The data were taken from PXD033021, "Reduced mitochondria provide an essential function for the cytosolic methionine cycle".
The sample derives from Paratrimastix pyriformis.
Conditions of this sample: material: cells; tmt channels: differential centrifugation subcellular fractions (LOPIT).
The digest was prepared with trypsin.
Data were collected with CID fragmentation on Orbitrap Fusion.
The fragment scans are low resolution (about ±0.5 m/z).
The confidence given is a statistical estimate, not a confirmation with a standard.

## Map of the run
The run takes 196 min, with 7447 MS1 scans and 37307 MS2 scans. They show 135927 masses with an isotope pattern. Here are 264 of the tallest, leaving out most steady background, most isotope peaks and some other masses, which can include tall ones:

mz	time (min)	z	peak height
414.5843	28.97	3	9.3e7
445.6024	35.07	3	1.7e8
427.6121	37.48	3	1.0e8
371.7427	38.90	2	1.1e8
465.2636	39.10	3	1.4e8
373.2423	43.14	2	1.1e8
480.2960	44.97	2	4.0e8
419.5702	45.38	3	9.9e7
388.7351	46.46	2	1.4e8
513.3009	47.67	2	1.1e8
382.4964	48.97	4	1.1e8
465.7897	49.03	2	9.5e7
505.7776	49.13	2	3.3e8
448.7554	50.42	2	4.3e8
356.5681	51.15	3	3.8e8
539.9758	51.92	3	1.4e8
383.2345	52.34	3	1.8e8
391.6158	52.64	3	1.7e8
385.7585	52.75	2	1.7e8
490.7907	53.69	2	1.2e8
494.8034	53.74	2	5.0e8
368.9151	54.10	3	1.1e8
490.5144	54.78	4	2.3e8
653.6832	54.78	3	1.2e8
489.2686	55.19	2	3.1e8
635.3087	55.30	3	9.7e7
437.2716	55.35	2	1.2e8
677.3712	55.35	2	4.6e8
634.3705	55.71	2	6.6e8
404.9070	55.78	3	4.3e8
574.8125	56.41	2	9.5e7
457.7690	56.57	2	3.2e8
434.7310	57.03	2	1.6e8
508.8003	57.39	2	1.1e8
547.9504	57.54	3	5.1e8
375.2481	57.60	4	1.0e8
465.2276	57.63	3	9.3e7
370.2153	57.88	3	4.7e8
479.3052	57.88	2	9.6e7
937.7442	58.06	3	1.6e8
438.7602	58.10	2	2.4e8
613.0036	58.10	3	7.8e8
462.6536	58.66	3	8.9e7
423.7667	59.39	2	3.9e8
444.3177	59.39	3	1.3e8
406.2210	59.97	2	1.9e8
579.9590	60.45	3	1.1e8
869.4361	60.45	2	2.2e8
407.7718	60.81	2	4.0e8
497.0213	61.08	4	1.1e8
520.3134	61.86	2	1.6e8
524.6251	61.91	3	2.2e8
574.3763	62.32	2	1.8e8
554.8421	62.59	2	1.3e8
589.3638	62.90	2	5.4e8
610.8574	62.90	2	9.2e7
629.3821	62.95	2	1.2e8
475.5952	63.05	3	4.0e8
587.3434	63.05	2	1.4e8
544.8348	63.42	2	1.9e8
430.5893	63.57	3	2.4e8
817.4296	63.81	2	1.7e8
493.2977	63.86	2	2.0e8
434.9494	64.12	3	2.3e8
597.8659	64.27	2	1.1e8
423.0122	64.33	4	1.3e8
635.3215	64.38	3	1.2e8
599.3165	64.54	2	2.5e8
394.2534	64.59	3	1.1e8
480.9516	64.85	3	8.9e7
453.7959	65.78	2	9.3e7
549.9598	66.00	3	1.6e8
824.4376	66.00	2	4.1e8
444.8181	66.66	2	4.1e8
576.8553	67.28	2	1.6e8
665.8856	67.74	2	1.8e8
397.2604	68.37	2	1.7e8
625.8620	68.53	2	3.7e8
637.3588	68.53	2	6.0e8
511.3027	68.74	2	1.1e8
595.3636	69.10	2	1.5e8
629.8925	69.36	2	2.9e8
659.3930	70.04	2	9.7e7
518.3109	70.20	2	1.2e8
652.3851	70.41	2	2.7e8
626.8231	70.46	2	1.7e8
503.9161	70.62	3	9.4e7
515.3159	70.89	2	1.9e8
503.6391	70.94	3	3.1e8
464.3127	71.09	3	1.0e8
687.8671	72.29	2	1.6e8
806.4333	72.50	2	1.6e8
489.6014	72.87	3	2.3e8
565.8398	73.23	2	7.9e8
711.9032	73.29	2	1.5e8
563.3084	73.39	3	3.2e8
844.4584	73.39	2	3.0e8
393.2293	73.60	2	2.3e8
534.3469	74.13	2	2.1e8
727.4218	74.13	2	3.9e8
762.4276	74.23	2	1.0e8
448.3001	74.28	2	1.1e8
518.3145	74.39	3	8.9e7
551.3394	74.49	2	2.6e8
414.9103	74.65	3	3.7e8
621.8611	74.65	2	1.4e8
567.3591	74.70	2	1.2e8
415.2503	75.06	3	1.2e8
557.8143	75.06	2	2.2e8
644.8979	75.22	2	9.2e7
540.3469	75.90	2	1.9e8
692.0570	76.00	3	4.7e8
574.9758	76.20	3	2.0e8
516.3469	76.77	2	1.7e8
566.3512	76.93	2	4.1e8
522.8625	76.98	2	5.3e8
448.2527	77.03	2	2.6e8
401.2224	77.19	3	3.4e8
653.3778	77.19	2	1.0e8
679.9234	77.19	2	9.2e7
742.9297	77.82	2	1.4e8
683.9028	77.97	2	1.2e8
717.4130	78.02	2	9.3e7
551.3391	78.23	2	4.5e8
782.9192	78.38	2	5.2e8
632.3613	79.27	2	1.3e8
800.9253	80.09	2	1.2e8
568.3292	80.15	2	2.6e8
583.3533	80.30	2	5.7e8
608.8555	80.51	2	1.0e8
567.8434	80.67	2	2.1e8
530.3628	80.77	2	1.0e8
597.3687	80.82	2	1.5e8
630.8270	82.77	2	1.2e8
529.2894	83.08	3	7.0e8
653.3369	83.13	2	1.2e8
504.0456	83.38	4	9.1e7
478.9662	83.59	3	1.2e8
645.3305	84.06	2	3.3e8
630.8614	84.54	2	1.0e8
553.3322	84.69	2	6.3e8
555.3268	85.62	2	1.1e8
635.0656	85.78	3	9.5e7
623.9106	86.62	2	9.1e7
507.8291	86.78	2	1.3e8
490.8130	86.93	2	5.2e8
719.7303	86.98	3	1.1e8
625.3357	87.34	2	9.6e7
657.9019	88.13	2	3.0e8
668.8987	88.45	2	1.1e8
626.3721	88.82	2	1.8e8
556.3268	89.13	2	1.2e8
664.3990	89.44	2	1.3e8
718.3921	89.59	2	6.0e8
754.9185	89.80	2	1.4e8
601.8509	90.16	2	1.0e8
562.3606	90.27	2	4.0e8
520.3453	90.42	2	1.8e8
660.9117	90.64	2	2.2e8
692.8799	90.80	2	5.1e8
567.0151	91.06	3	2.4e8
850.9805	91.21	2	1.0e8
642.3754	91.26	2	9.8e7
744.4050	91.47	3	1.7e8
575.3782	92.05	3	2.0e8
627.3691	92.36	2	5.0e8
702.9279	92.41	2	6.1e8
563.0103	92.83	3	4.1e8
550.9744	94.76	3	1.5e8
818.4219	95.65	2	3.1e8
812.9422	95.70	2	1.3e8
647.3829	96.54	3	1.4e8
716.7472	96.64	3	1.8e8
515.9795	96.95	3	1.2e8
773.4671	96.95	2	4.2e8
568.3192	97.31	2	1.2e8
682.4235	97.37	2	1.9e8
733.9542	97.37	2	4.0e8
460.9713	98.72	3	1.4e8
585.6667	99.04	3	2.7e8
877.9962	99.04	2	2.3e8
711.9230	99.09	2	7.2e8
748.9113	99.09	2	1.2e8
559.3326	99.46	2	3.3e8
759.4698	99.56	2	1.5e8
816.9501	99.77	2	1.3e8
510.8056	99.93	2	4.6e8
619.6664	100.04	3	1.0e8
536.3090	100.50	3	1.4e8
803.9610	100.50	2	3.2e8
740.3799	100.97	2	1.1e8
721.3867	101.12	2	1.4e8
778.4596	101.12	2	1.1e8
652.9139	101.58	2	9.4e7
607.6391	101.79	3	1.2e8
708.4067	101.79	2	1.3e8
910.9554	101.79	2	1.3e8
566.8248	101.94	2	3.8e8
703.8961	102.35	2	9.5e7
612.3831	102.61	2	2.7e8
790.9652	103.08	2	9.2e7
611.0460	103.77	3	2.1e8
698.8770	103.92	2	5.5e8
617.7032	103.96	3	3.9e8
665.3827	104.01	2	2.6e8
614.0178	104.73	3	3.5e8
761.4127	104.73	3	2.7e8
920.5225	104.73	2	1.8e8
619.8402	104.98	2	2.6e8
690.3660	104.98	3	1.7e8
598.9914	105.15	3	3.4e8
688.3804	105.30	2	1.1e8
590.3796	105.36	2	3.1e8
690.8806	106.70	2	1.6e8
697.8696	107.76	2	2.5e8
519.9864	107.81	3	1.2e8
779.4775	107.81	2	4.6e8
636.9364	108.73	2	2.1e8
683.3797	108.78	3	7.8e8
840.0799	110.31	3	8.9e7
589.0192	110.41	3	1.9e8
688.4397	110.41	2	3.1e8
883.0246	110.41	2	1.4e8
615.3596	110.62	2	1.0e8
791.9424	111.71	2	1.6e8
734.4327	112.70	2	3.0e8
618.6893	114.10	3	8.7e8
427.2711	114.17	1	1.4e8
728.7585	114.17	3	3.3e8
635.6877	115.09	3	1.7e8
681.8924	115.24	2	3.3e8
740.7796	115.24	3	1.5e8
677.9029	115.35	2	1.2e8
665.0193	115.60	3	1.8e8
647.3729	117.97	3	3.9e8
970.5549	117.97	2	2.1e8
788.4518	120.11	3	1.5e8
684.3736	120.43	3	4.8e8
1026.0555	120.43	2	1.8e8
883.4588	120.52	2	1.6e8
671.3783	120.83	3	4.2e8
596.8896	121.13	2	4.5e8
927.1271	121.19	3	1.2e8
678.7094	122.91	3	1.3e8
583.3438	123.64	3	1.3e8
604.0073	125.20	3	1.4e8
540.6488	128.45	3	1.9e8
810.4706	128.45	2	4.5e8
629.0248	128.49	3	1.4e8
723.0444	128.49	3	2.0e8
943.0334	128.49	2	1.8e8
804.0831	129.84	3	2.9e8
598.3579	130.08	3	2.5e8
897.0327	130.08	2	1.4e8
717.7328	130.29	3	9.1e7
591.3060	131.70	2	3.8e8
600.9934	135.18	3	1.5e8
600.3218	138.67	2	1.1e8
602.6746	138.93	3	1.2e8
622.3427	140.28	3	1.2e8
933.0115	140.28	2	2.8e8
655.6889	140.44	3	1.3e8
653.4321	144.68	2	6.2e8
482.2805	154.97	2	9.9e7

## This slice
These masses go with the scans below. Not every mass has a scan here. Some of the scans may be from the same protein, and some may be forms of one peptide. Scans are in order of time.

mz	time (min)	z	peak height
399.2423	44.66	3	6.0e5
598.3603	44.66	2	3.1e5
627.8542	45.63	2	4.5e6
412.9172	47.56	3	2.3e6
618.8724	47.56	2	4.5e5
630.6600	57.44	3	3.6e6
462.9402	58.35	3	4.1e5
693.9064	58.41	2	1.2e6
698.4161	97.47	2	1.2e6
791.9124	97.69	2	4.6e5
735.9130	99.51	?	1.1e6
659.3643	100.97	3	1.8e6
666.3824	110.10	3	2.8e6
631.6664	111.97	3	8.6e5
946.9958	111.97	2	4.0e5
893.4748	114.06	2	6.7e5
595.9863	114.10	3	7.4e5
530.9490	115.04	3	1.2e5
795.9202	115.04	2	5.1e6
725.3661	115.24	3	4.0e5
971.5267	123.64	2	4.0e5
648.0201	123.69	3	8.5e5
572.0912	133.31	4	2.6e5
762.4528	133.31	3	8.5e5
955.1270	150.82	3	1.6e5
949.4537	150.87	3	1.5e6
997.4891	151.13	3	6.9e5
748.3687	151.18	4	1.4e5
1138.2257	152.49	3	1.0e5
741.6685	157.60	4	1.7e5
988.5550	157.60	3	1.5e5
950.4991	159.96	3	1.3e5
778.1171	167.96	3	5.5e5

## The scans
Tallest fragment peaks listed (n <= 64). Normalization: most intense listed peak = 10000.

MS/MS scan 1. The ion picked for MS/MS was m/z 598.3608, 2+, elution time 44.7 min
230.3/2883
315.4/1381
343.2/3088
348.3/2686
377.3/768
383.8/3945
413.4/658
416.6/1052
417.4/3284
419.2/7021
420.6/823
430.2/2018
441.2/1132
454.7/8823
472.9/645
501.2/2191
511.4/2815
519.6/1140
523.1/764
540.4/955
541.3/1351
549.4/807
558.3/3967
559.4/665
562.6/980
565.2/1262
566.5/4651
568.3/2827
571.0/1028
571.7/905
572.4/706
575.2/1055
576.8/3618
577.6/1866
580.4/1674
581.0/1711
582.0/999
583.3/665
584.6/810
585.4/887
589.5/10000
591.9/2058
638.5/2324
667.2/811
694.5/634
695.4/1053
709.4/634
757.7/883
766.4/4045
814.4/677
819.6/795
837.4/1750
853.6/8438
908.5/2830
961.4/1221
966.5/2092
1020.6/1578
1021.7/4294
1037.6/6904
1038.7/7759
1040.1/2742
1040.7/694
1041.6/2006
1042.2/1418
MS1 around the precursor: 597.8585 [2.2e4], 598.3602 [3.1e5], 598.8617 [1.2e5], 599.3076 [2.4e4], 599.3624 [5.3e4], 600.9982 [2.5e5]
Peptide: [+229.1629]-LSQHAAALR
Conf.: near certain
Competing matches: none found
Source protein: Hypoxia up-regulated protein 1 (PAPYR_1674, A0ABQ8UYX5)
What each peak is: 501.2 y5, 638.5 y6, 766.4 y7, 853.6 y8, 343.2 b1, 558.3 b3, 695.4 b4, 837.4 b6, 419.2 b6++, 908.5 b7, 454.7 b7++, 1021.7 b8, 511.4 b8++, 541.3 b3-NH3, 383.8 y7++ or b5++, 430.2 b2 or y4, 589.5 p-H2O++, 559.4 b3 iso1

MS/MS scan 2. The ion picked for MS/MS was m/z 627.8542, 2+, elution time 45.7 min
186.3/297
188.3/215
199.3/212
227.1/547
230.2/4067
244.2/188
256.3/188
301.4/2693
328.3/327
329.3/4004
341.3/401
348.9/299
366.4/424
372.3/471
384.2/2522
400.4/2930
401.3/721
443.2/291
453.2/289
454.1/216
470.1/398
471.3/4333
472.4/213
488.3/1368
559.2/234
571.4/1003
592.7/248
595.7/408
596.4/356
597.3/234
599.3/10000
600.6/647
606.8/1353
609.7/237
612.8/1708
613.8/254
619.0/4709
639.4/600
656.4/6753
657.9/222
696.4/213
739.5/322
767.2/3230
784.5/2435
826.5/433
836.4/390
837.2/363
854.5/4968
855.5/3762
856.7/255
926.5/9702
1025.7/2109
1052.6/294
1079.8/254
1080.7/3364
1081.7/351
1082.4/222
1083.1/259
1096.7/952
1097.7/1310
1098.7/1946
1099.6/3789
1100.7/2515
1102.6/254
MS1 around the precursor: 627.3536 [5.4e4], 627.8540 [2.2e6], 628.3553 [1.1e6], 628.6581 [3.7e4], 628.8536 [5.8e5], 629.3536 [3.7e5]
Peptide: [+229.1629]-VAAQPASPER
Conf.: near certain
Competing matches: none found
Source protein: valine--tRNA ligase (PAPYR_5117, A0ABQ8UM49)
What each peak is: 488.3 y4, 559.2 y5, 656.4 y6, 784.5 y7, 855.5 y8, 926.5 y9, 329.3 b1, 400.4 b2, 471.3 b3, 599.3 b4, 696.4 b5, 854.5 b7, 1080.7 b9, 384.2 y3-NH3, 639.4 y6-NH3, 453.2 b3-H2O, 836.4 b7-H2O, 301.4 a1, 372.3 a2, 571.4 a4, 739.5 a6, 1052.6 a9, 619.0 p-H2O++, 472.4 b3 iso1, 856.7 y8 iso1, 1081.7 b9 iso1

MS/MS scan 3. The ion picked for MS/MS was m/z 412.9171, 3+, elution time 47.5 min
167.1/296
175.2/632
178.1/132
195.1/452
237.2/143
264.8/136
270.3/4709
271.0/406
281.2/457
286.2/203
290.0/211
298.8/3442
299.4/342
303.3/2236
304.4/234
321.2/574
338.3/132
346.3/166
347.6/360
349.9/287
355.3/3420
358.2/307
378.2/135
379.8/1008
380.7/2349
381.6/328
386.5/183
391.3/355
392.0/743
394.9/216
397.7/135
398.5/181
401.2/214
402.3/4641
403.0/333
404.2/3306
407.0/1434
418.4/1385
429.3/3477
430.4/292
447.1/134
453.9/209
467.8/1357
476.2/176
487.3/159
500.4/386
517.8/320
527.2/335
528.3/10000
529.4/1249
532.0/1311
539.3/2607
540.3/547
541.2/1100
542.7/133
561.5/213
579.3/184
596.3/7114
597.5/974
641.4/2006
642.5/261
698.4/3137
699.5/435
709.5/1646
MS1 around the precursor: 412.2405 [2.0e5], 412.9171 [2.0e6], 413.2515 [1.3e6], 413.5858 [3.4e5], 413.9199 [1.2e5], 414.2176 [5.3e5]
Peptide: [+229.1629]-GAAVLGHVQR
Conf.: near certain
Competing matches: none found
Source protein: Methyltransferase domain-containing protein (PAPYR_4292, A0ABQ8UNI1)
What each peak is: 175.2 y1, 303.3 y2, 402.3 y3, 539.3 y4, 596.3 y5, 298.8 y5++, 709.5 y6, 355.3 y6++, 358.2 b2, 429.3 b3, 528.3 b4, 641.4 b5, 321.2 b5++, 698.4 b6, 418.4 b7++, 467.8 b8++, 532.0 b9++, 286.2 y2-NH3, 401.2 a3, 270.3 y7+++ or y4++, 407.0 p-H2O+++, 430.4 b3 iso1, 529.4 b4 iso1, 540.3 y4 iso1, 642.5 b5 iso1, 699.5 b6 iso1

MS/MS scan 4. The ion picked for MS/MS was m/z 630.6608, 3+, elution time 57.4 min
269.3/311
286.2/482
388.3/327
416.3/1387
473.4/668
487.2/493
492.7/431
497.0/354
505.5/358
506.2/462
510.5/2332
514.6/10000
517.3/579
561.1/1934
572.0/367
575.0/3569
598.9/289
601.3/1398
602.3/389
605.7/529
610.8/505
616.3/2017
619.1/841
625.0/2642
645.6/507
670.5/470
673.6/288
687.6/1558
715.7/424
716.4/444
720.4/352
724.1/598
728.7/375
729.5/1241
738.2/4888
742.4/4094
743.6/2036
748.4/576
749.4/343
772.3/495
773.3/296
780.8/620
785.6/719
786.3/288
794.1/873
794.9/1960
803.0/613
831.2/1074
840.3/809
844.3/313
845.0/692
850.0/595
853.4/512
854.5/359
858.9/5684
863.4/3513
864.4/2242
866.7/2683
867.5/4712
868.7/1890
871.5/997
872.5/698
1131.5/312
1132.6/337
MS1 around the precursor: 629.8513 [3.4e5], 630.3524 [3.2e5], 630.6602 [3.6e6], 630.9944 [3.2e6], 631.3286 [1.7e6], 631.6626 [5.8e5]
Peptide: [+229.1629]-GEANFDREPQTLQR
Conf.: near certain
Competing matches: none found
Source protein: Uncharacterized protein (PAPYR_177, A0ABQ8UVN8)
What each peak is: 517.3 y4, 742.4 y6, 871.5 y7, 514.6 y8++, 572.0 y9++, 487.2 b3, 601.3 b4, 748.4 b5, 863.4 b6, 510.5 b7++, 575.0 b8++, 687.6 b10++, 858.9 b13++, 286.2 y2-NH3, 853.4 y7-H2O, 1131.5 b8-NH3, 388.3 a2, 720.4 a5, 416.3 y3 or b2, 738.2 y12++ or b11++, 625.0 p-H2O+++, 602.3 b4 iso1, 743.6 y6 iso1, 749.4 b5 iso1, 854.5 y7-H2O iso1, 864.4 b6 iso1, 872.5 y7 iso1

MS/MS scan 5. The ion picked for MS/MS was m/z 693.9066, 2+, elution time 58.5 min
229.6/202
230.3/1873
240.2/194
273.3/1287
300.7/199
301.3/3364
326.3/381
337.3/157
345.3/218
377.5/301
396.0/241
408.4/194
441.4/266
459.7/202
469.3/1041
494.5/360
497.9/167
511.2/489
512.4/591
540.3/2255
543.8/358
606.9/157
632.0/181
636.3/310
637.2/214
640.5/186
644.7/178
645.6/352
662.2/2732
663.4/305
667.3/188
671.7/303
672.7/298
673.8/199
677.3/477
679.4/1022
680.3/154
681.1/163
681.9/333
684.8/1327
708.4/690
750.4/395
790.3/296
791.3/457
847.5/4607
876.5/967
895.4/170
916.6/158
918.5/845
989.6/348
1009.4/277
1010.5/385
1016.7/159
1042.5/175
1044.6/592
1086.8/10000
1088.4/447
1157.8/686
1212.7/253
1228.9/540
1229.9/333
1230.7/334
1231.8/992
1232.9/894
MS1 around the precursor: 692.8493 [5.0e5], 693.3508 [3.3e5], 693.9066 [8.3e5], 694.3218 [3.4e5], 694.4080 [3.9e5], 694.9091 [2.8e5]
Peptide: [+229.1629]-APAAPAPAPAPAR
Conf.: near certain
Competing matches: none found
Source protein: Methyltransferase domain-containing protein (PAPYR_4292, A0ABQ8UNI1)
What each peak is: 511.2 y5, 679.4 y7, 750.4 y8, 847.5 y9, 918.5 y10, 459.7 y10++, 989.6 y11, 1086.8 y12, 543.8 y12++, 301.3 b1, 469.3 b3, 540.3 b4, 708.4 b6, 876.5 b8, 1044.6 b10, 1212.7 b12, 273.3 a1, 441.4 a3, 512.4 a4, 684.8 p-H2O++, 680.3 y7 iso1

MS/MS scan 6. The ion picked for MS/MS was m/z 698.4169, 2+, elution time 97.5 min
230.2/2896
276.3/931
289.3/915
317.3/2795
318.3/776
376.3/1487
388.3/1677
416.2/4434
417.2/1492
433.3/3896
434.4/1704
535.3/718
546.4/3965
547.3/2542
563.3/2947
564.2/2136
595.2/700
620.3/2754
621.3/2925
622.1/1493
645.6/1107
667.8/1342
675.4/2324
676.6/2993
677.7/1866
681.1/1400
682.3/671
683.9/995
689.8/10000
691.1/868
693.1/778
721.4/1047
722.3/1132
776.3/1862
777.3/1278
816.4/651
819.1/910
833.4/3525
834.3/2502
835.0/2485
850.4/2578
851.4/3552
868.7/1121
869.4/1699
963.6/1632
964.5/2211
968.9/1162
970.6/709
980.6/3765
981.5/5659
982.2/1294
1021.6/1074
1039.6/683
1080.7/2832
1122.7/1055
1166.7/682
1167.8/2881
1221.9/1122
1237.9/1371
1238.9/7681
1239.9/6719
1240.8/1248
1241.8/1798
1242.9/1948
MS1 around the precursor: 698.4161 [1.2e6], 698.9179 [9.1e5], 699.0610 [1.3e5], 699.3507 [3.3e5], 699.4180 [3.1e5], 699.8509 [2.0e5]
Peptide: [+229.1629]-SVFGTELGK[+229.1629]
Conf.: near certain
Competing matches: none found
Source protein: Hypoxia up-regulated protein 1 (PAPYR_1674, A0ABQ8UYX5)
What each peak is: 376.3 y1, 433.3 y2, 546.4 y3, 675.4 y4, 833.4 y6, 980.6 y7, 317.3 b1, 416.2 b2, 563.3 b3, 620.3 b4, 721.4 b5, 850.4 b6, 963.6 b7, 816.4 y6-NH3, 289.3 a1, 388.3 a2, 535.3 a3, 689.8 p-H2O++, 417.2 b2 iso1

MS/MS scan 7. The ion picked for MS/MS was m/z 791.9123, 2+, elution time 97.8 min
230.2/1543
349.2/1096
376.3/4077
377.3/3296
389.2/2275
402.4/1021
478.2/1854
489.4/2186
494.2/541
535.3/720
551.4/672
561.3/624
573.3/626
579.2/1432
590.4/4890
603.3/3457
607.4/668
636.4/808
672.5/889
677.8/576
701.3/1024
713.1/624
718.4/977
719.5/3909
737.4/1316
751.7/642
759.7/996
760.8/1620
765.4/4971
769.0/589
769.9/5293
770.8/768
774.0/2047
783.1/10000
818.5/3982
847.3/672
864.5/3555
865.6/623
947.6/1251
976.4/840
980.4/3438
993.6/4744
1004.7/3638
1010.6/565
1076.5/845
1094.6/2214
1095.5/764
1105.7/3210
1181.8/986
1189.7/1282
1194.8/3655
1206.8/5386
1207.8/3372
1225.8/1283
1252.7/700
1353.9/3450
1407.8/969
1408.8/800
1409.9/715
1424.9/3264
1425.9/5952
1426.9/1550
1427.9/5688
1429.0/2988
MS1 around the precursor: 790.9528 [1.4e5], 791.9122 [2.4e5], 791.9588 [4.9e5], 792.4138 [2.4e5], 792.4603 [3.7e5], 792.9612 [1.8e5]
Peptide: [+229.1629]-TYLEEDVDLTR
Conf.: near certain
Competing matches: none found
Source protein: General vesicular transport factor (PAPYR_4692, A0ABQ8UJJ9)
What each peak is: 389.2 y3, 603.3 y5, 976.4 y8, 1252.7 y10, 494.2 b2, 607.4 b3, 980.4 b6, 701.3 y6-NH3, 579.2 a3, 718.4 y6 or b4-H2O, 783.1 p-H2O++

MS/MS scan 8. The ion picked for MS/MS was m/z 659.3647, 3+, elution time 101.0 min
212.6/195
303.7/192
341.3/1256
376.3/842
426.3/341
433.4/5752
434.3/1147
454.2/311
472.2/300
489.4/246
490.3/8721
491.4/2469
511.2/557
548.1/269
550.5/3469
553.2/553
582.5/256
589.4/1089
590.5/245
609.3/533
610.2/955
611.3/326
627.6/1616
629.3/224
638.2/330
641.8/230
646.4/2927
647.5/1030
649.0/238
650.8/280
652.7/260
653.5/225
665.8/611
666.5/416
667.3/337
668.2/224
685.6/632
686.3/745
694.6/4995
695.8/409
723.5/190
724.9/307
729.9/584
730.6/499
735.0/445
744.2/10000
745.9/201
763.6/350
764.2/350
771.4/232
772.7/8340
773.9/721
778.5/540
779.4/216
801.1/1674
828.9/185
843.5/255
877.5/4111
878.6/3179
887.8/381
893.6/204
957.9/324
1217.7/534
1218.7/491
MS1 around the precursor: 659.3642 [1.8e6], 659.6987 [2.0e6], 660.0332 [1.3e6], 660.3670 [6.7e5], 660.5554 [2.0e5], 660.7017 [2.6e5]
Peptide: not identified

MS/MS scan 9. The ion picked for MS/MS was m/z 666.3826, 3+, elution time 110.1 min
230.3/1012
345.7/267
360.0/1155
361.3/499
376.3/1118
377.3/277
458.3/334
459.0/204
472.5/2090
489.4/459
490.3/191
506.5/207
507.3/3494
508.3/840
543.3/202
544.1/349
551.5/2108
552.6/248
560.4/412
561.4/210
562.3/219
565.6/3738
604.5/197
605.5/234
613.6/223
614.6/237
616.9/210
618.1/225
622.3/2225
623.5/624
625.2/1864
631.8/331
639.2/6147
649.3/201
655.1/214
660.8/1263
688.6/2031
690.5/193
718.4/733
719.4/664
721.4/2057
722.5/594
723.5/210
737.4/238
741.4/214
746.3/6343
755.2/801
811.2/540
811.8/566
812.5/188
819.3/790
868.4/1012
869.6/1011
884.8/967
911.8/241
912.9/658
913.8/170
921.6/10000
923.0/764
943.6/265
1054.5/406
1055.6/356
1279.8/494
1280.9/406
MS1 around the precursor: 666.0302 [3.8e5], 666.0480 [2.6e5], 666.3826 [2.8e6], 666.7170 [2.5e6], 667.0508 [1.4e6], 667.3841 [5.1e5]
Peptide: [+229.1629]-MK[+229.1629]PQWFVDMK[+229.1629]
Conf.: near certain
Competing matches: none found
Source protein: valine--tRNA ligase (PAPYR_5117, A0ABQ8UM49)
What each peak is: 376.3 y1, 507.3 y2, 622.3 y3, 721.4 y4, 868.4 y5, 1054.5 y6, 1279.8 y8, 718.4 b2, 360.0 b2++, 943.6 b4, 472.5 b4++, 565.6 b5++, 639.2 b6++, 688.6 b7++, 746.3 b8++, 489.4 y2-H2O, 690.5 a2, 377.3 y1 iso1, 508.3 y2 iso1, 623.5 y3 iso1, 722.5 y4 iso1, 1280.9 y8 iso1

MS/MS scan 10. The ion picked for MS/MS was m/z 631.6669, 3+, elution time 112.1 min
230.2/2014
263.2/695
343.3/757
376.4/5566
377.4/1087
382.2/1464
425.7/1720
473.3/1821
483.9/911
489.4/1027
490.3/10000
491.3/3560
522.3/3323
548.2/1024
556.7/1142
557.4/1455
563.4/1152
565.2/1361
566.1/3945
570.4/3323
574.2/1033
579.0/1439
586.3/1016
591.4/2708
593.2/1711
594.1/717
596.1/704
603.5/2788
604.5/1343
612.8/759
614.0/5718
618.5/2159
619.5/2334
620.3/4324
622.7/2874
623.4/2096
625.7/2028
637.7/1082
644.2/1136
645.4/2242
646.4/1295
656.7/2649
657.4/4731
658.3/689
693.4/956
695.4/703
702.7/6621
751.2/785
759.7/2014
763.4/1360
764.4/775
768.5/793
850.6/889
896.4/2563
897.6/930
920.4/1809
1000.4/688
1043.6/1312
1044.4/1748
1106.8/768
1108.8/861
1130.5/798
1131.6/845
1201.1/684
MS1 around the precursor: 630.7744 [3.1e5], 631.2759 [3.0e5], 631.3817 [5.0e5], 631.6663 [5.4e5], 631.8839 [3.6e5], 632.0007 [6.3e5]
Peptide: [+229.1629]-YSLSTDFSC[+57.0215]LNK[+229.1629]
Conf.: near certain
Competing matches: none found
Source protein: Transducin family protein (PAPYR_9704, A0ABQ8U7Q8)
What each peak is: 376.4 y1, 490.3 y2, 603.5 y3, 763.4 y4, 850.6 y5, 425.7 y5++, 751.2 y11++, 593.2 b3, 896.4 b6, 1043.6 b7, 522.3 b7++, 1130.5 b8, 566.1 b8++, 702.7 b10++, 759.7 b11++, 473.3 y2-NH3, 586.3 y3-NH3, 693.4 b10-H2O++, 556.7 y7++ or b8-H2O++, 625.7 p-H2O+++, 377.4 y1 iso1, 491.3 y2 iso1, 594.1 b3 iso1, 604.5 y3 iso1, 764.4 y4 iso1

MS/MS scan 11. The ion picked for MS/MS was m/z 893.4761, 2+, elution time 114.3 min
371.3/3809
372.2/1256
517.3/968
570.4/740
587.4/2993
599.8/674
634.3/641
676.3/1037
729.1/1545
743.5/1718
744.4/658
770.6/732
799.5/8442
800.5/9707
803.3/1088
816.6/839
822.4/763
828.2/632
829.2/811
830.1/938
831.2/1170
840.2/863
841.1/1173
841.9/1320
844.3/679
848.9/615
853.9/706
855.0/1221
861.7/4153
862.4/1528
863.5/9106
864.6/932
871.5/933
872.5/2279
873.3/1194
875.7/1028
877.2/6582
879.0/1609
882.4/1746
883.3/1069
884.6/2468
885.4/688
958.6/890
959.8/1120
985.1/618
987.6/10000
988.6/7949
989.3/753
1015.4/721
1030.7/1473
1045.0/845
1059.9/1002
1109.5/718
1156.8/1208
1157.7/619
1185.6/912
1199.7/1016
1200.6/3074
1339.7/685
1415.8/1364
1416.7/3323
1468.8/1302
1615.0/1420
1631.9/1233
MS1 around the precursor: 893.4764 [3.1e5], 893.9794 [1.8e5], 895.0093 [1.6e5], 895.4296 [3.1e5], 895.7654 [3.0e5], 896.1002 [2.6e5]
Peptide: [+229.1629]-SLSLLEDPDTDPVR
Conf.: very likely
Competing matches: none found
Source protein: Deoxynucleoside triphosphate triphosphohydrolase SAMHD1 (PAPYR_517, A0ABQ8UY94)
What each peak is: 371.3 y3, 587.4 y5, 799.5 y7, 517.3 b3, 743.5 b5, 872.5 b6, 987.6 b7, 1199.7 b9, 1415.8 b11, 570.4 y5-NH3, 1339.7 y12-NH3, 884.6 p-H2O++, 372.2 y3 iso1, 744.4 b5 iso1, 873.3 b6 iso1, 988.6 b7 iso1

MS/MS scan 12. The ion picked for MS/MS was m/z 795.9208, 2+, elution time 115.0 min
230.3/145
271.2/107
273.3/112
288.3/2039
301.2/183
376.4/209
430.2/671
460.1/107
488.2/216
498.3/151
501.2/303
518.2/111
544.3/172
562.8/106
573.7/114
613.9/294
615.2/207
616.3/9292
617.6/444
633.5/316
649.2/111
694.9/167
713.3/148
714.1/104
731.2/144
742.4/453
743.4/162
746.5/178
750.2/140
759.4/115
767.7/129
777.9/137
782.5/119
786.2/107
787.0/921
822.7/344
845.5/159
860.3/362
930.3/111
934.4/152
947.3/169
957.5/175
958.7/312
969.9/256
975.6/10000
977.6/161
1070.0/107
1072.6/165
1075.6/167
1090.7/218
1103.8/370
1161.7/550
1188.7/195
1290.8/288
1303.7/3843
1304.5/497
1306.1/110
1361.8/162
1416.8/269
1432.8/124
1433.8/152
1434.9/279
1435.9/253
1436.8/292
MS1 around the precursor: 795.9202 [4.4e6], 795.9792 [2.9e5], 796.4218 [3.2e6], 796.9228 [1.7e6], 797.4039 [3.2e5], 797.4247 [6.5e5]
Peptide: [+229.1629]-AEADPFSQLDLR
Conf.: near certain
Competing matches: none found
Source protein: valine--tRNA ligase (PAPYR_5117, A0ABQ8UM49)
What each peak is: 288.3 y2, 975.6 y8, 488.2 y8++, 1090.7 y9, 1161.7 y10, 1290.8 y11, 430.2 b2, 501.2 b3, 616.3 b4, 1188.7 b9, 1303.7 b10, 1416.8 b11, 958.7 y8-NH3, 787.0 p-H2O++, 1304.5 b10 iso1

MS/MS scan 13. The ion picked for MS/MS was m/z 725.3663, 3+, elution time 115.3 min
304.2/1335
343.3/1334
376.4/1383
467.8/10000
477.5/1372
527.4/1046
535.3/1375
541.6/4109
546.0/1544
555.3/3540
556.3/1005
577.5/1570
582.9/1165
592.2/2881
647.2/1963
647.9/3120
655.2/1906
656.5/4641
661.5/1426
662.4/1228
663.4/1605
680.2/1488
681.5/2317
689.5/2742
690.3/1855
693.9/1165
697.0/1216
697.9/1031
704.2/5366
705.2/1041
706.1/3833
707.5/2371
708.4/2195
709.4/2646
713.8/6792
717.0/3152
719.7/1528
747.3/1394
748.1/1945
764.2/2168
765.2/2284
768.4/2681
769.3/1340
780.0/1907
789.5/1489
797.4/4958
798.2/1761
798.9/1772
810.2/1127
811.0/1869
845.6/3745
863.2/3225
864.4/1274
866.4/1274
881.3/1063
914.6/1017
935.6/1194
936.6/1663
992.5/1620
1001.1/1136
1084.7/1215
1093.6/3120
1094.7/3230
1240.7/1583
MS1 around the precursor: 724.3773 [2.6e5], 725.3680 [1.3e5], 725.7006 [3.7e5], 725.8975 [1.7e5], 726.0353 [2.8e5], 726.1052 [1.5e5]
Peptide: [+229.1629]-IPDLEHFTEVTTEEER
Conf.: near certain
Competing matches: none found
Source protein: Hypoxia up-regulated protein 1 (PAPYR_1674, A0ABQ8UYX5)
What each peak is: 304.2 y2, 663.4 y5, 764.2 y6, 863.2 y7, 992.5 y8, 1093.6 y9, 689.5 y11++, 810.2 y13++, 343.3 b1, 555.3 b3, 797.4 b5, 467.8 b6++, 541.6 b7++, 592.2 b8++, 656.5 b9++, 706.1 b10++, 582.9 b8-H2O++, 697.0 b10-H2O++, 747.3 b11-H2O++ or y6-NH3, 719.7 p-H2O+++, 556.3 b3 iso1, 798.2 b5 iso1, 864.4 y7 iso1

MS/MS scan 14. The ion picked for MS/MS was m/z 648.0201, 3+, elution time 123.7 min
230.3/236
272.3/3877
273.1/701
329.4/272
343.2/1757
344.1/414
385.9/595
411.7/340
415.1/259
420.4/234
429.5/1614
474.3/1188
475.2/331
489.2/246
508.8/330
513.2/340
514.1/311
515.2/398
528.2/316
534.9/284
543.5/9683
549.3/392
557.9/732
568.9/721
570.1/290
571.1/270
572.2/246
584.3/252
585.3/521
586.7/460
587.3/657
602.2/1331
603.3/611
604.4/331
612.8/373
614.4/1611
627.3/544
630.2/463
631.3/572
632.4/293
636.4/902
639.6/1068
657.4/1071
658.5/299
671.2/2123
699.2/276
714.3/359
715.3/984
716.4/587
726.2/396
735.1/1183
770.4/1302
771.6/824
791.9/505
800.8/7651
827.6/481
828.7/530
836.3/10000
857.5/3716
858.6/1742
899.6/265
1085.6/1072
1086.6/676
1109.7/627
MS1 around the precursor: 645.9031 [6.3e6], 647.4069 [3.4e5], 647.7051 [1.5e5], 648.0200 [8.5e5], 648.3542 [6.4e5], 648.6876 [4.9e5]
Peptide: [+229.1629]-VQAELSPC[+57.0215]LLQMAPR
Conf.: near certain
Competing matches: none found
Source protein: Methyltransferase domain-containing protein (PAPYR_4292, A0ABQ8UNI1)
What each peak is: 272.3 y2, 343.2 y3, 474.3 y4, 602.2 y5, 715.3 y6, 1085.6 y9, 543.5 y9++, 657.4 b4, 770.4 b5, 857.5 b6, 557.9 b8++, 614.4 b9++, 671.2 b10++, 735.1 b11++, 800.8 b12++, 836.3 b13++, 584.3 y5-H2O, 585.3 y5-NH3, 475.2 y4 iso1, 603.3 y5 iso1, 658.5 b4 iso1, 716.4 y6 iso1, 858.6 b6 iso1, 1086.6 y9 iso1

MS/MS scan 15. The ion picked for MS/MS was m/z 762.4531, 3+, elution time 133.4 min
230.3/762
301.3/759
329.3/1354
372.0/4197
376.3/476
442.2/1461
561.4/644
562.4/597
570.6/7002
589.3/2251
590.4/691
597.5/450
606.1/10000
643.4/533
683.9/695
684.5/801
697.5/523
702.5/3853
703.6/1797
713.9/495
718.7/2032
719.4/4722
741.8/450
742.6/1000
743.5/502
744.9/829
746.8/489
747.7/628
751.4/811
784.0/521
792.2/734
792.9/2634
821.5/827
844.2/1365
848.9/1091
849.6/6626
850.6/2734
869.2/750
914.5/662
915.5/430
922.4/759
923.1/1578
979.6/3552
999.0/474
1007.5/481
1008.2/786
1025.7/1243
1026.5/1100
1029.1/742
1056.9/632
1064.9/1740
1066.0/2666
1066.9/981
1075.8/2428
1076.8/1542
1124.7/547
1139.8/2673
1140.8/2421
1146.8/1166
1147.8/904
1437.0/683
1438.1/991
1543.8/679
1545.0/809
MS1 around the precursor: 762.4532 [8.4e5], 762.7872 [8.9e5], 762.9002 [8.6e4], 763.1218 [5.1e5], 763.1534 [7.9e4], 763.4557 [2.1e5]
Peptide: [+229.1629]-VLFLFPEAPQGDLK[+229.1629]PR
Conf.: near certain
Competing matches: none found
Source protein: Methyltransferase domain-containing protein (PAPYR_4292, A0ABQ8UNI1)
What each peak is: 742.6 y4, 372.0 y4++, 914.5 y6, 1139.8 y8, 570.6 y8++, 606.1 y9++, 1437.0 y11, 792.9 y12++, 848.9 y13++, 329.3 b1, 442.2 b2, 589.3 b3, 702.5 b4, 849.6 b5, 1075.8 b7, 1146.8 b8, 1543.8 b12, 1025.7 y7-NH3, 684.5 b4-H2O, 301.3 a1, 590.4 b3 iso1, 703.6 b4 iso1, 743.5 y4 iso1, 850.6 b5 iso1, 915.5 y6 iso1, 1076.8 b7 iso1, 1140.8 y8 iso1, 1147.8 b8 iso1, 1545.0 b12 iso1

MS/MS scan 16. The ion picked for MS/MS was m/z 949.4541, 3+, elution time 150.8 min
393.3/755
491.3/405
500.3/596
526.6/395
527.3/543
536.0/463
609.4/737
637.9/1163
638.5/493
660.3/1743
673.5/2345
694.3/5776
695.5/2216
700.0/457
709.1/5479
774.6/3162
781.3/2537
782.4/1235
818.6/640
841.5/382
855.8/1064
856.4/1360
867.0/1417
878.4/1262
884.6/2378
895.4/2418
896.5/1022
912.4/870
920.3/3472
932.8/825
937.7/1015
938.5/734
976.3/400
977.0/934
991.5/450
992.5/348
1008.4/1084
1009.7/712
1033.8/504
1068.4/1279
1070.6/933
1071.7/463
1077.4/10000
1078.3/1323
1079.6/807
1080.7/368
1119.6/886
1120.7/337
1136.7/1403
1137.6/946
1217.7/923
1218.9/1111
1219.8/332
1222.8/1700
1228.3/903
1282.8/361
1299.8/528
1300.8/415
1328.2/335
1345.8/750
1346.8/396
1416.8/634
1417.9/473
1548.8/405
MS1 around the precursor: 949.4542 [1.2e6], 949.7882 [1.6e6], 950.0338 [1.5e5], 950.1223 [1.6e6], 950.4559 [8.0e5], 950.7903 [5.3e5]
Peptide: [+229.1629]-GVNPDEASAFGAAMYGALNSPGFSMR
Conf.: near certain
Competing matches: none found
Source protein: Hypoxia up-regulated protein 1 (PAPYR_1674, A0ABQ8UYX5)
What each peak is: 393.3 y3, 694.3 y6, 781.3 y7, 895.4 y8, 1008.4 y9, 1079.6 y10, 1136.7 y11, 500.3 b3, 841.5 b6, 912.4 b7, 1070.6 b9, 1217.7 b10, 637.9 b11++, 673.5 b12++, 1416.8 b13, 709.1 b13++, 774.6 b14++, 855.8 b15++, 884.6 b16++, 920.3 b17++, 977.0 b18++, 1077.4 b20++, 878.4 y8-NH3, 991.5 y9-NH3, 700.0 b13-H2O++, 1068.4 y21++ or b20-H2O++, 695.5 y6 iso1, 782.4 y7 iso1, 896.5 y8 iso1, 992.5 y9-NH3 iso1, 1071.7 b9 iso1, 1080.7 y10 iso1, 1137.6 y11 iso1, 1417.9 b13 iso1

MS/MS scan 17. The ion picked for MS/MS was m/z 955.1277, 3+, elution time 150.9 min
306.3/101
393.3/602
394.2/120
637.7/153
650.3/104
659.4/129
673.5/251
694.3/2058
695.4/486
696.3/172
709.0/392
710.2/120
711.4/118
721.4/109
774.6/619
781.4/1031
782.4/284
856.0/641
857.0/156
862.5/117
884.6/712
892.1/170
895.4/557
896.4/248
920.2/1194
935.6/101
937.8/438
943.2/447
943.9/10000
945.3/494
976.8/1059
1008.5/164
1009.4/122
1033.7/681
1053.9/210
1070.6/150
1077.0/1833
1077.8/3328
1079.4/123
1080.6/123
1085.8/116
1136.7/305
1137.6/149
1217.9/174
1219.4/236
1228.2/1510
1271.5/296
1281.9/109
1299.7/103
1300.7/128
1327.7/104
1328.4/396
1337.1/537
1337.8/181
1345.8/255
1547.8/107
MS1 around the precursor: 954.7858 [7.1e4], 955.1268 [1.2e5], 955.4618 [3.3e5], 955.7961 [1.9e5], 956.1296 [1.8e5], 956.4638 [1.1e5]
Peptide: [+229.1629]-GVNPDEASAFGAAM[+15.9949]YGALNSPGFSMR with an M+1 precursor
Conf.: likely
Competing matches: none found
Source protein: Hypoxia up-regulated protein 1 (PAPYR_1674, A0ABQ8UYX5), if the peptide is right
What each peak is: 393.3 y3, 694.3 y6, 781.4 y7, 1136.7 y11, 1070.6 b9, 1345.8 b12, 673.5 b12++, 709.0 b13++, 884.6 a7, 394.2 y3 iso1, 1137.6 y11 iso1

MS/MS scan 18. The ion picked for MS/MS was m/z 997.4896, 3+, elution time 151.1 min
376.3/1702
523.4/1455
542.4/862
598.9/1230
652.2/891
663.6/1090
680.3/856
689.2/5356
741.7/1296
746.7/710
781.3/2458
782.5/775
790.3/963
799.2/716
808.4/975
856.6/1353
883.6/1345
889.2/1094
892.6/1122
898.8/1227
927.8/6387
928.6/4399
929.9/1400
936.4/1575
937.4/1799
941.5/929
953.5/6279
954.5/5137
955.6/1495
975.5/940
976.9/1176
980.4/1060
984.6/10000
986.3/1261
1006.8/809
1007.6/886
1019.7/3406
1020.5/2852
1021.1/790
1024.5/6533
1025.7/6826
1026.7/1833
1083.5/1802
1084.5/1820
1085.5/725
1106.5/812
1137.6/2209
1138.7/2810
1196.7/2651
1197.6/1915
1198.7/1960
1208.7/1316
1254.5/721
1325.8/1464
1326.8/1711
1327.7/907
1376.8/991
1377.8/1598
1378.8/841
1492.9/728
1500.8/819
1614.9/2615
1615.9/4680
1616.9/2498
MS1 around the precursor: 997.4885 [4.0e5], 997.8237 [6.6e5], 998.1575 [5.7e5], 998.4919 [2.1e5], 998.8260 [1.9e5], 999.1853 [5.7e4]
Peptide: [+229.1629]-NQMADFFIESSDPAAIAN[+0.9840]GEEFK[+229.1629]
Conf.: very likely
Competing matches: none found
Source protein: valine--tRNA ligase (PAPYR_5117, A0ABQ8UM49)
What each peak is: 376.3 y1, 523.4 y2, 652.2 y3, 781.3 y4, 953.5 y6, 1024.5 y7, 1137.6 y8, 1208.7 y9, 1376.8 y11, 689.2 y11++, 746.7 y12++, 790.3 y13++, 936.4 b6, 1083.5 b7, 542.4 b7++, 1196.7 b8, 1614.9 b12, 808.4 b12++, 856.6 b13++, 927.8 b15++, 1019.7 b17++, 1007.6 y7-NH3, 782.5 y4 iso1, 1197.6 b8 iso1

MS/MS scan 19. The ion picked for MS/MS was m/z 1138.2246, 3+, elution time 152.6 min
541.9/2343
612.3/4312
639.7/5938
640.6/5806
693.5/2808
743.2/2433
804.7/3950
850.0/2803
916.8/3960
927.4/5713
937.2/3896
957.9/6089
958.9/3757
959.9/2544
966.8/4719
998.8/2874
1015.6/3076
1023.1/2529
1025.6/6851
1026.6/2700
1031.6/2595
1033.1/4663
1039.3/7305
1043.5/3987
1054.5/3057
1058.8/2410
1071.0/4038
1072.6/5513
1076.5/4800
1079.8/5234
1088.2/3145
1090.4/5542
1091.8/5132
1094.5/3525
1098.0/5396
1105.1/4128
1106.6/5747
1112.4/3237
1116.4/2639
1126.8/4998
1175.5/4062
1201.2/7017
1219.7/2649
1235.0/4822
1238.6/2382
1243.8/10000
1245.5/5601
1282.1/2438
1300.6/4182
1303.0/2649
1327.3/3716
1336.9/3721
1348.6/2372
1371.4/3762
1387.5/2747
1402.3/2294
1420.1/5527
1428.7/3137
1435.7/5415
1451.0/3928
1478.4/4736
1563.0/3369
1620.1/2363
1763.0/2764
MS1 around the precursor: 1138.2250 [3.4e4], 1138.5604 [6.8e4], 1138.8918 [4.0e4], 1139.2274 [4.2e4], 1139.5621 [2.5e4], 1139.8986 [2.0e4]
Peptide: [+229.1629]-EVPGYDHPVYFGEIEDFVYPIEGGGELR
Conf.: very likely
Competing matches: none found
Source protein: valine--tRNA ligase (PAPYR_5117, A0ABQ8UM49)
What each peak is: 927.4 y9, 1090.4 y10, 1478.4 y26++, 612.3 b4, 916.8 b14++, 1039.3 b16++, 1112.4 b17++, 1243.8 b19++, 1348.6 b21++, 1563.0 b26++, 1620.1 b27++

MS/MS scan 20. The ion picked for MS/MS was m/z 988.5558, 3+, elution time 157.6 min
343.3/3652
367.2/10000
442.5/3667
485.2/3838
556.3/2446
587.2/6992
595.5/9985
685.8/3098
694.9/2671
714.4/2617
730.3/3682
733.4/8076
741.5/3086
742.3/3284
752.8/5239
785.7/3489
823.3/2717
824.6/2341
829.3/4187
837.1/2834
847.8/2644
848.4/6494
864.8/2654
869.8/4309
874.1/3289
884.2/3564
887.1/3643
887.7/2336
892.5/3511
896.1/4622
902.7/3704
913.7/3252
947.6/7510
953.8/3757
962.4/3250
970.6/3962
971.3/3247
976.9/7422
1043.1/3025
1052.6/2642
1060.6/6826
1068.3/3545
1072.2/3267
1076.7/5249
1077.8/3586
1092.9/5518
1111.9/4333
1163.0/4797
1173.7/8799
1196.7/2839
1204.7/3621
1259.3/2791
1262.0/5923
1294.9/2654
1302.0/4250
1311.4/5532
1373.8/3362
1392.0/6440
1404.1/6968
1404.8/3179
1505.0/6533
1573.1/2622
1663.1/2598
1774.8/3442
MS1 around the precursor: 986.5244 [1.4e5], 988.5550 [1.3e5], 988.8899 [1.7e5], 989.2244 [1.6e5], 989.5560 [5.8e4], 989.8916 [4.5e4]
Peptide: [+229.1629]-LVNWSC[+57.0215]ALQSAISDIEVDK[+229.1629]K[+229.1629]
Conf.: near certain
Competing matches: none found
Source protein: valine--tRNA ligase (PAPYR_5117, A0ABQ8UM49)
What each peak is: 733.4 y2, 848.4 y3, 947.6 y4, 1076.7 y5, 1392.0 y8, 1505.0 y9, 1663.1 y11, 896.1 y12++, 1068.3 y15++, 1111.9 y16++, 1204.7 y17++, 1262.0 y18++, 1311.4 y19++, 343.3 b1, 442.5 b2, 556.3 b3, 742.3 b4, 1060.6 b7, 1173.7 b8, 694.9 b10++, 730.3 b11++, 1573.1 b12, 1774.8 b14, 1294.9 b19++, 714.4 a4, 823.3 y11-H2O++ or y11-NH3++, 1077.8 y5 iso1

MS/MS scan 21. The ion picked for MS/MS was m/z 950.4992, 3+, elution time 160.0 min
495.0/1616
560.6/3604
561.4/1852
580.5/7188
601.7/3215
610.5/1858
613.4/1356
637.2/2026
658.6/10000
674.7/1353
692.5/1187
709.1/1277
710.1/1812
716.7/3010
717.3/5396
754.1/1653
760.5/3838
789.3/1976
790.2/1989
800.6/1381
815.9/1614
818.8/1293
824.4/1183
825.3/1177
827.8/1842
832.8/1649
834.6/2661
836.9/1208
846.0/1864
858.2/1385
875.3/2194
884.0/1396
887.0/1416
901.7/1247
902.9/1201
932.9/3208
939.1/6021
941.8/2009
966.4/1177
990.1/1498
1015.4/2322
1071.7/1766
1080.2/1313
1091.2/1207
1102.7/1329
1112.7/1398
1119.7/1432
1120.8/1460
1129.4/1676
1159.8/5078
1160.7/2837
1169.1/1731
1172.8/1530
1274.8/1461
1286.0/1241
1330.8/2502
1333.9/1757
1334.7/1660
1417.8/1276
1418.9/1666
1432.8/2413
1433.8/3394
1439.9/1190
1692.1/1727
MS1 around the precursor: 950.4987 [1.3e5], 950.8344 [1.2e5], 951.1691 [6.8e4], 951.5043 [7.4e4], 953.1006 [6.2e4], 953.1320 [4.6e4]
Peptide: [+229.1629]-SESINDLMTLVSGNPC[+57.0215]LDLGQK[+229.1629]
Conf.: near certain
Competing matches: none found
Source protein: General vesicular transport factor (PAPYR_4692, A0ABQ8UJJ9)
What each peak is: 561.4 y3, 580.5 y8++, 1330.8 y10, 1417.8 y11, 1102.7 y18++, 1119.7 b8, 560.6 b8++, 1333.9 b10, 1432.8 b11, 717.3 b11++, 789.3 b13++, 846.0 b14++, 760.5 b5 or b12++, 1334.7 b10 iso1

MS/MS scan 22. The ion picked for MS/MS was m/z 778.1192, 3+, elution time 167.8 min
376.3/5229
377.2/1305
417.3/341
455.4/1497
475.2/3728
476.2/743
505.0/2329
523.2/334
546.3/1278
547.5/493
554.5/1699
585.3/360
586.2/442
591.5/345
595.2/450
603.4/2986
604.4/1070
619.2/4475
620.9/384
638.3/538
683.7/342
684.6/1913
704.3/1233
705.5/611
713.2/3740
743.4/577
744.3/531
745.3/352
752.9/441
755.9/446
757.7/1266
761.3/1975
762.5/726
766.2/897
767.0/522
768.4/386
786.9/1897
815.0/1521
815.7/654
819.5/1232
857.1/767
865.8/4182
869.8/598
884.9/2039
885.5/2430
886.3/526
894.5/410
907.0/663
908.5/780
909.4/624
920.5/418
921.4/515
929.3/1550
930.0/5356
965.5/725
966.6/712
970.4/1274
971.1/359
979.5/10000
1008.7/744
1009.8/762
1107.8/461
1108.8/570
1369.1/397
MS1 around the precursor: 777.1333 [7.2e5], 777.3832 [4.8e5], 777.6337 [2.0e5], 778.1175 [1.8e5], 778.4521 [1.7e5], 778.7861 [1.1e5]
Peptide: [+229.1629]-LPIVADAVVEMGFGTGAVK[+229.1629]
Conf.: near certain
Competing matches: none found
Source protein: valine--tRNA ligase (PAPYR_5117, A0ABQ8UM49)
What each peak is: 376.3 y1, 475.2 y2, 546.3 y3, 603.4 y4, 704.3 y5, 761.3 y6, 908.5 y7, 965.5 y8, 1008.7 b8, 505.0 b8++, 1107.8 b9, 554.5 b9++, 619.2 b10++, 684.6 b11++, 713.2 b12++, 786.9 b13++, 815.0 b14++, 865.8 b15++, 929.3 b17++, 979.5 b18++, 585.3 y4-H2O, 743.4 y6-H2O, 884.9 b16-H2O++, 920.5 b17-H2O++, 377.2 y1 iso1, 476.2 y2 iso1, 547.5 y3 iso1, 604.4 y4 iso1, 762.5 y6 iso1

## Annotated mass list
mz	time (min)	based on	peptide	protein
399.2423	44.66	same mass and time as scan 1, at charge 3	[+229.1629]-LSQHAAALR	Hypoxia up-regulated protein 1 (A0ABQ8UYX5)
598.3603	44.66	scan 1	[+229.1629]-LSQHAAALR	Hypoxia up-regulated protein 1 (A0ABQ8UYX5)
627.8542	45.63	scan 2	[+229.1629]-VAAQPASPER	valine--tRNA ligase (A0ABQ8UM49)
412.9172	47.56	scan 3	[+229.1629]-GAAVLGHVQR	Methyltransferase domain-containing protein (A0ABQ8UNI1)
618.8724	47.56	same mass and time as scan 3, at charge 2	[+229.1629]-GAAVLGHVQR	Methyltransferase domain-containing protein (A0ABQ8UNI1)
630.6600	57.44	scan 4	[+229.1629]-GEANFDREPQTLQR	Uncharacterized protein (A0ABQ8UVN8)
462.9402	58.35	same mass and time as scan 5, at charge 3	[+229.1629]-APAAPAPAPAPAR	Methyltransferase domain-containing protein (A0ABQ8UNI1)
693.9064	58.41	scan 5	[+229.1629]-APAAPAPAPAPAR	Methyltransferase domain-containing protein (A0ABQ8UNI1)
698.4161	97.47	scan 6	[+229.1629]-SVFGTELGK[+229.1629]	Hypoxia up-regulated protein 1 (A0ABQ8UYX5)
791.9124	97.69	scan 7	[+229.1629]-TYLEEDVDLTR	General vesicular transport factor (A0ABQ8UJJ9)
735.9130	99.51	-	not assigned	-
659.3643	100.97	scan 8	not assigned	-
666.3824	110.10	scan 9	[+229.1629]-MK[+229.1629]PQWFVDMK[+229.1629]	valine--tRNA ligase (A0ABQ8UM49)
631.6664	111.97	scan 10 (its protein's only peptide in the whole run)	[+229.1629]-YSLSTDFSC[+57.0215]LNK[+229.1629]	Transducin family protein (A0ABQ8U7Q8) (rests on one peptide)
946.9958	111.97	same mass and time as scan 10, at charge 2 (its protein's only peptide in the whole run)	[+229.1629]-YSLSTDFSC[+57.0215]LNK[+229.1629]	Transducin family protein (A0ABQ8U7Q8) (rests on one peptide)
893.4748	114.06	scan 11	[+229.1629]-SLSLLEDPDTDPVR	Deoxynucleoside triphosphate triphosphohydrolase SAMHD1 (A0ABQ8UY94)
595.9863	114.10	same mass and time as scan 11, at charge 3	[+229.1629]-SLSLLEDPDTDPVR	Deoxynucleoside triphosphate triphosphohydrolase SAMHD1 (A0ABQ8UY94)
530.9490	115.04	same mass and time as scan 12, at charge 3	[+229.1629]-AEADPFSQLDLR	valine--tRNA ligase (A0ABQ8UM49)
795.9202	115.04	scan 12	[+229.1629]-AEADPFSQLDLR	valine--tRNA ligase (A0ABQ8UM49)
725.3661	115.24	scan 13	[+229.1629]-IPDLEHFTEVTTEEER	Hypoxia up-regulated protein 1 (A0ABQ8UYX5)
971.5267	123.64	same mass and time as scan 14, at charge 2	[+229.1629]-VQAELSPC[+57.0215]LLQMAPR	Methyltransferase domain-containing protein (A0ABQ8UNI1)
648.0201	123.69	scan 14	[+229.1629]-VQAELSPC[+57.0215]LLQMAPR	Methyltransferase domain-containing protein (A0ABQ8UNI1)
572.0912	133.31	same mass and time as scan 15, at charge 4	[+229.1629]-VLFLFPEAPQGDLK[+229.1629]PR	Methyltransferase domain-containing protein (A0ABQ8UNI1)
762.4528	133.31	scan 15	[+229.1629]-VLFLFPEAPQGDLK[+229.1629]PR	Methyltransferase domain-containing protein (A0ABQ8UNI1)
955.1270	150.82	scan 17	[+229.1629]-GVNPDEASAFGAAM[+15.9949]YGALNSPGFSMR with an M+1 precursor (uncertain)	Hypoxia up-regulated protein 1 (A0ABQ8UYX5), if the peptide is right
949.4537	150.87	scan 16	[+229.1629]-GVNPDEASAFGAAMYGALNSPGFSMR	Hypoxia up-regulated protein 1 (A0ABQ8UYX5)
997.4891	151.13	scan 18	[+229.1629]-NQMADFFIESSDPAAIAN[+0.9840]GEEFK[+229.1629]	valine--tRNA ligase (A0ABQ8UM49)
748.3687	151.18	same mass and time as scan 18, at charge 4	[+229.1629]-NQMADFFIESSDPAAIAN[+0.9840]GEEFK[+229.1629]	valine--tRNA ligase (A0ABQ8UM49)
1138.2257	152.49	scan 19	[+229.1629]-EVPGYDHPVYFGEIEDFVYPIEGGGELR	valine--tRNA ligase (A0ABQ8UM49)
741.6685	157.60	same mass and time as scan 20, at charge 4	[+229.1629]-LVNWSC[+57.0215]ALQSAISDIEVDK[+229.1629]K[+229.1629]	valine--tRNA ligase (A0ABQ8UM49)
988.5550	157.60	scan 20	[+229.1629]-LVNWSC[+57.0215]ALQSAISDIEVDK[+229.1629]K[+229.1629]	valine--tRNA ligase (A0ABQ8UM49)
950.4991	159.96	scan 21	[+229.1629]-SESINDLMTLVSGNPC[+57.0215]LDLGQK[+229.1629]	General vesicular transport factor (A0ABQ8UJJ9)
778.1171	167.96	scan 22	[+229.1629]-LPIVADAVVEMGFGTGAVK[+229.1629]	valine--tRNA ligase (A0ABQ8UM49)

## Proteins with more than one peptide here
- Scans 1, 6, 13 and 16: 4 peptides of Hypoxia up-regulated protein 1 (PAPYR_1674, A0ABQ8UYX5). These scans cover residues 421-429, 461-495 and 827-842 of its 1278 residues. Scan 17 may belong here too.
- Scans 2, 9, 12, 18, 19, 20 and 22: 7 peptides of valine--tRNA ligase (PAPYR_5117, A0ABQ8UM49). These scans cover residues 195-214, 229-256, 298-316, 411-420, 805-814, 907-929 and 1145-1156 of its 1315 residues.
- Scans 3, 5, 14 and 15: 4 peptides of Methyltransferase domain-containing protein (PAPYR_4292, A0ABQ8UNI1). These scans cover residues 138-147, 358-372, 465-477 and 822-837 of its 887 residues.
- Scans 7 and 21: 2 peptides of General vesicular transport factor (PAPYR_4692, A0ABQ8UJJ9). These scans cover residues 24-45 and 56-66 of its 1008 residues.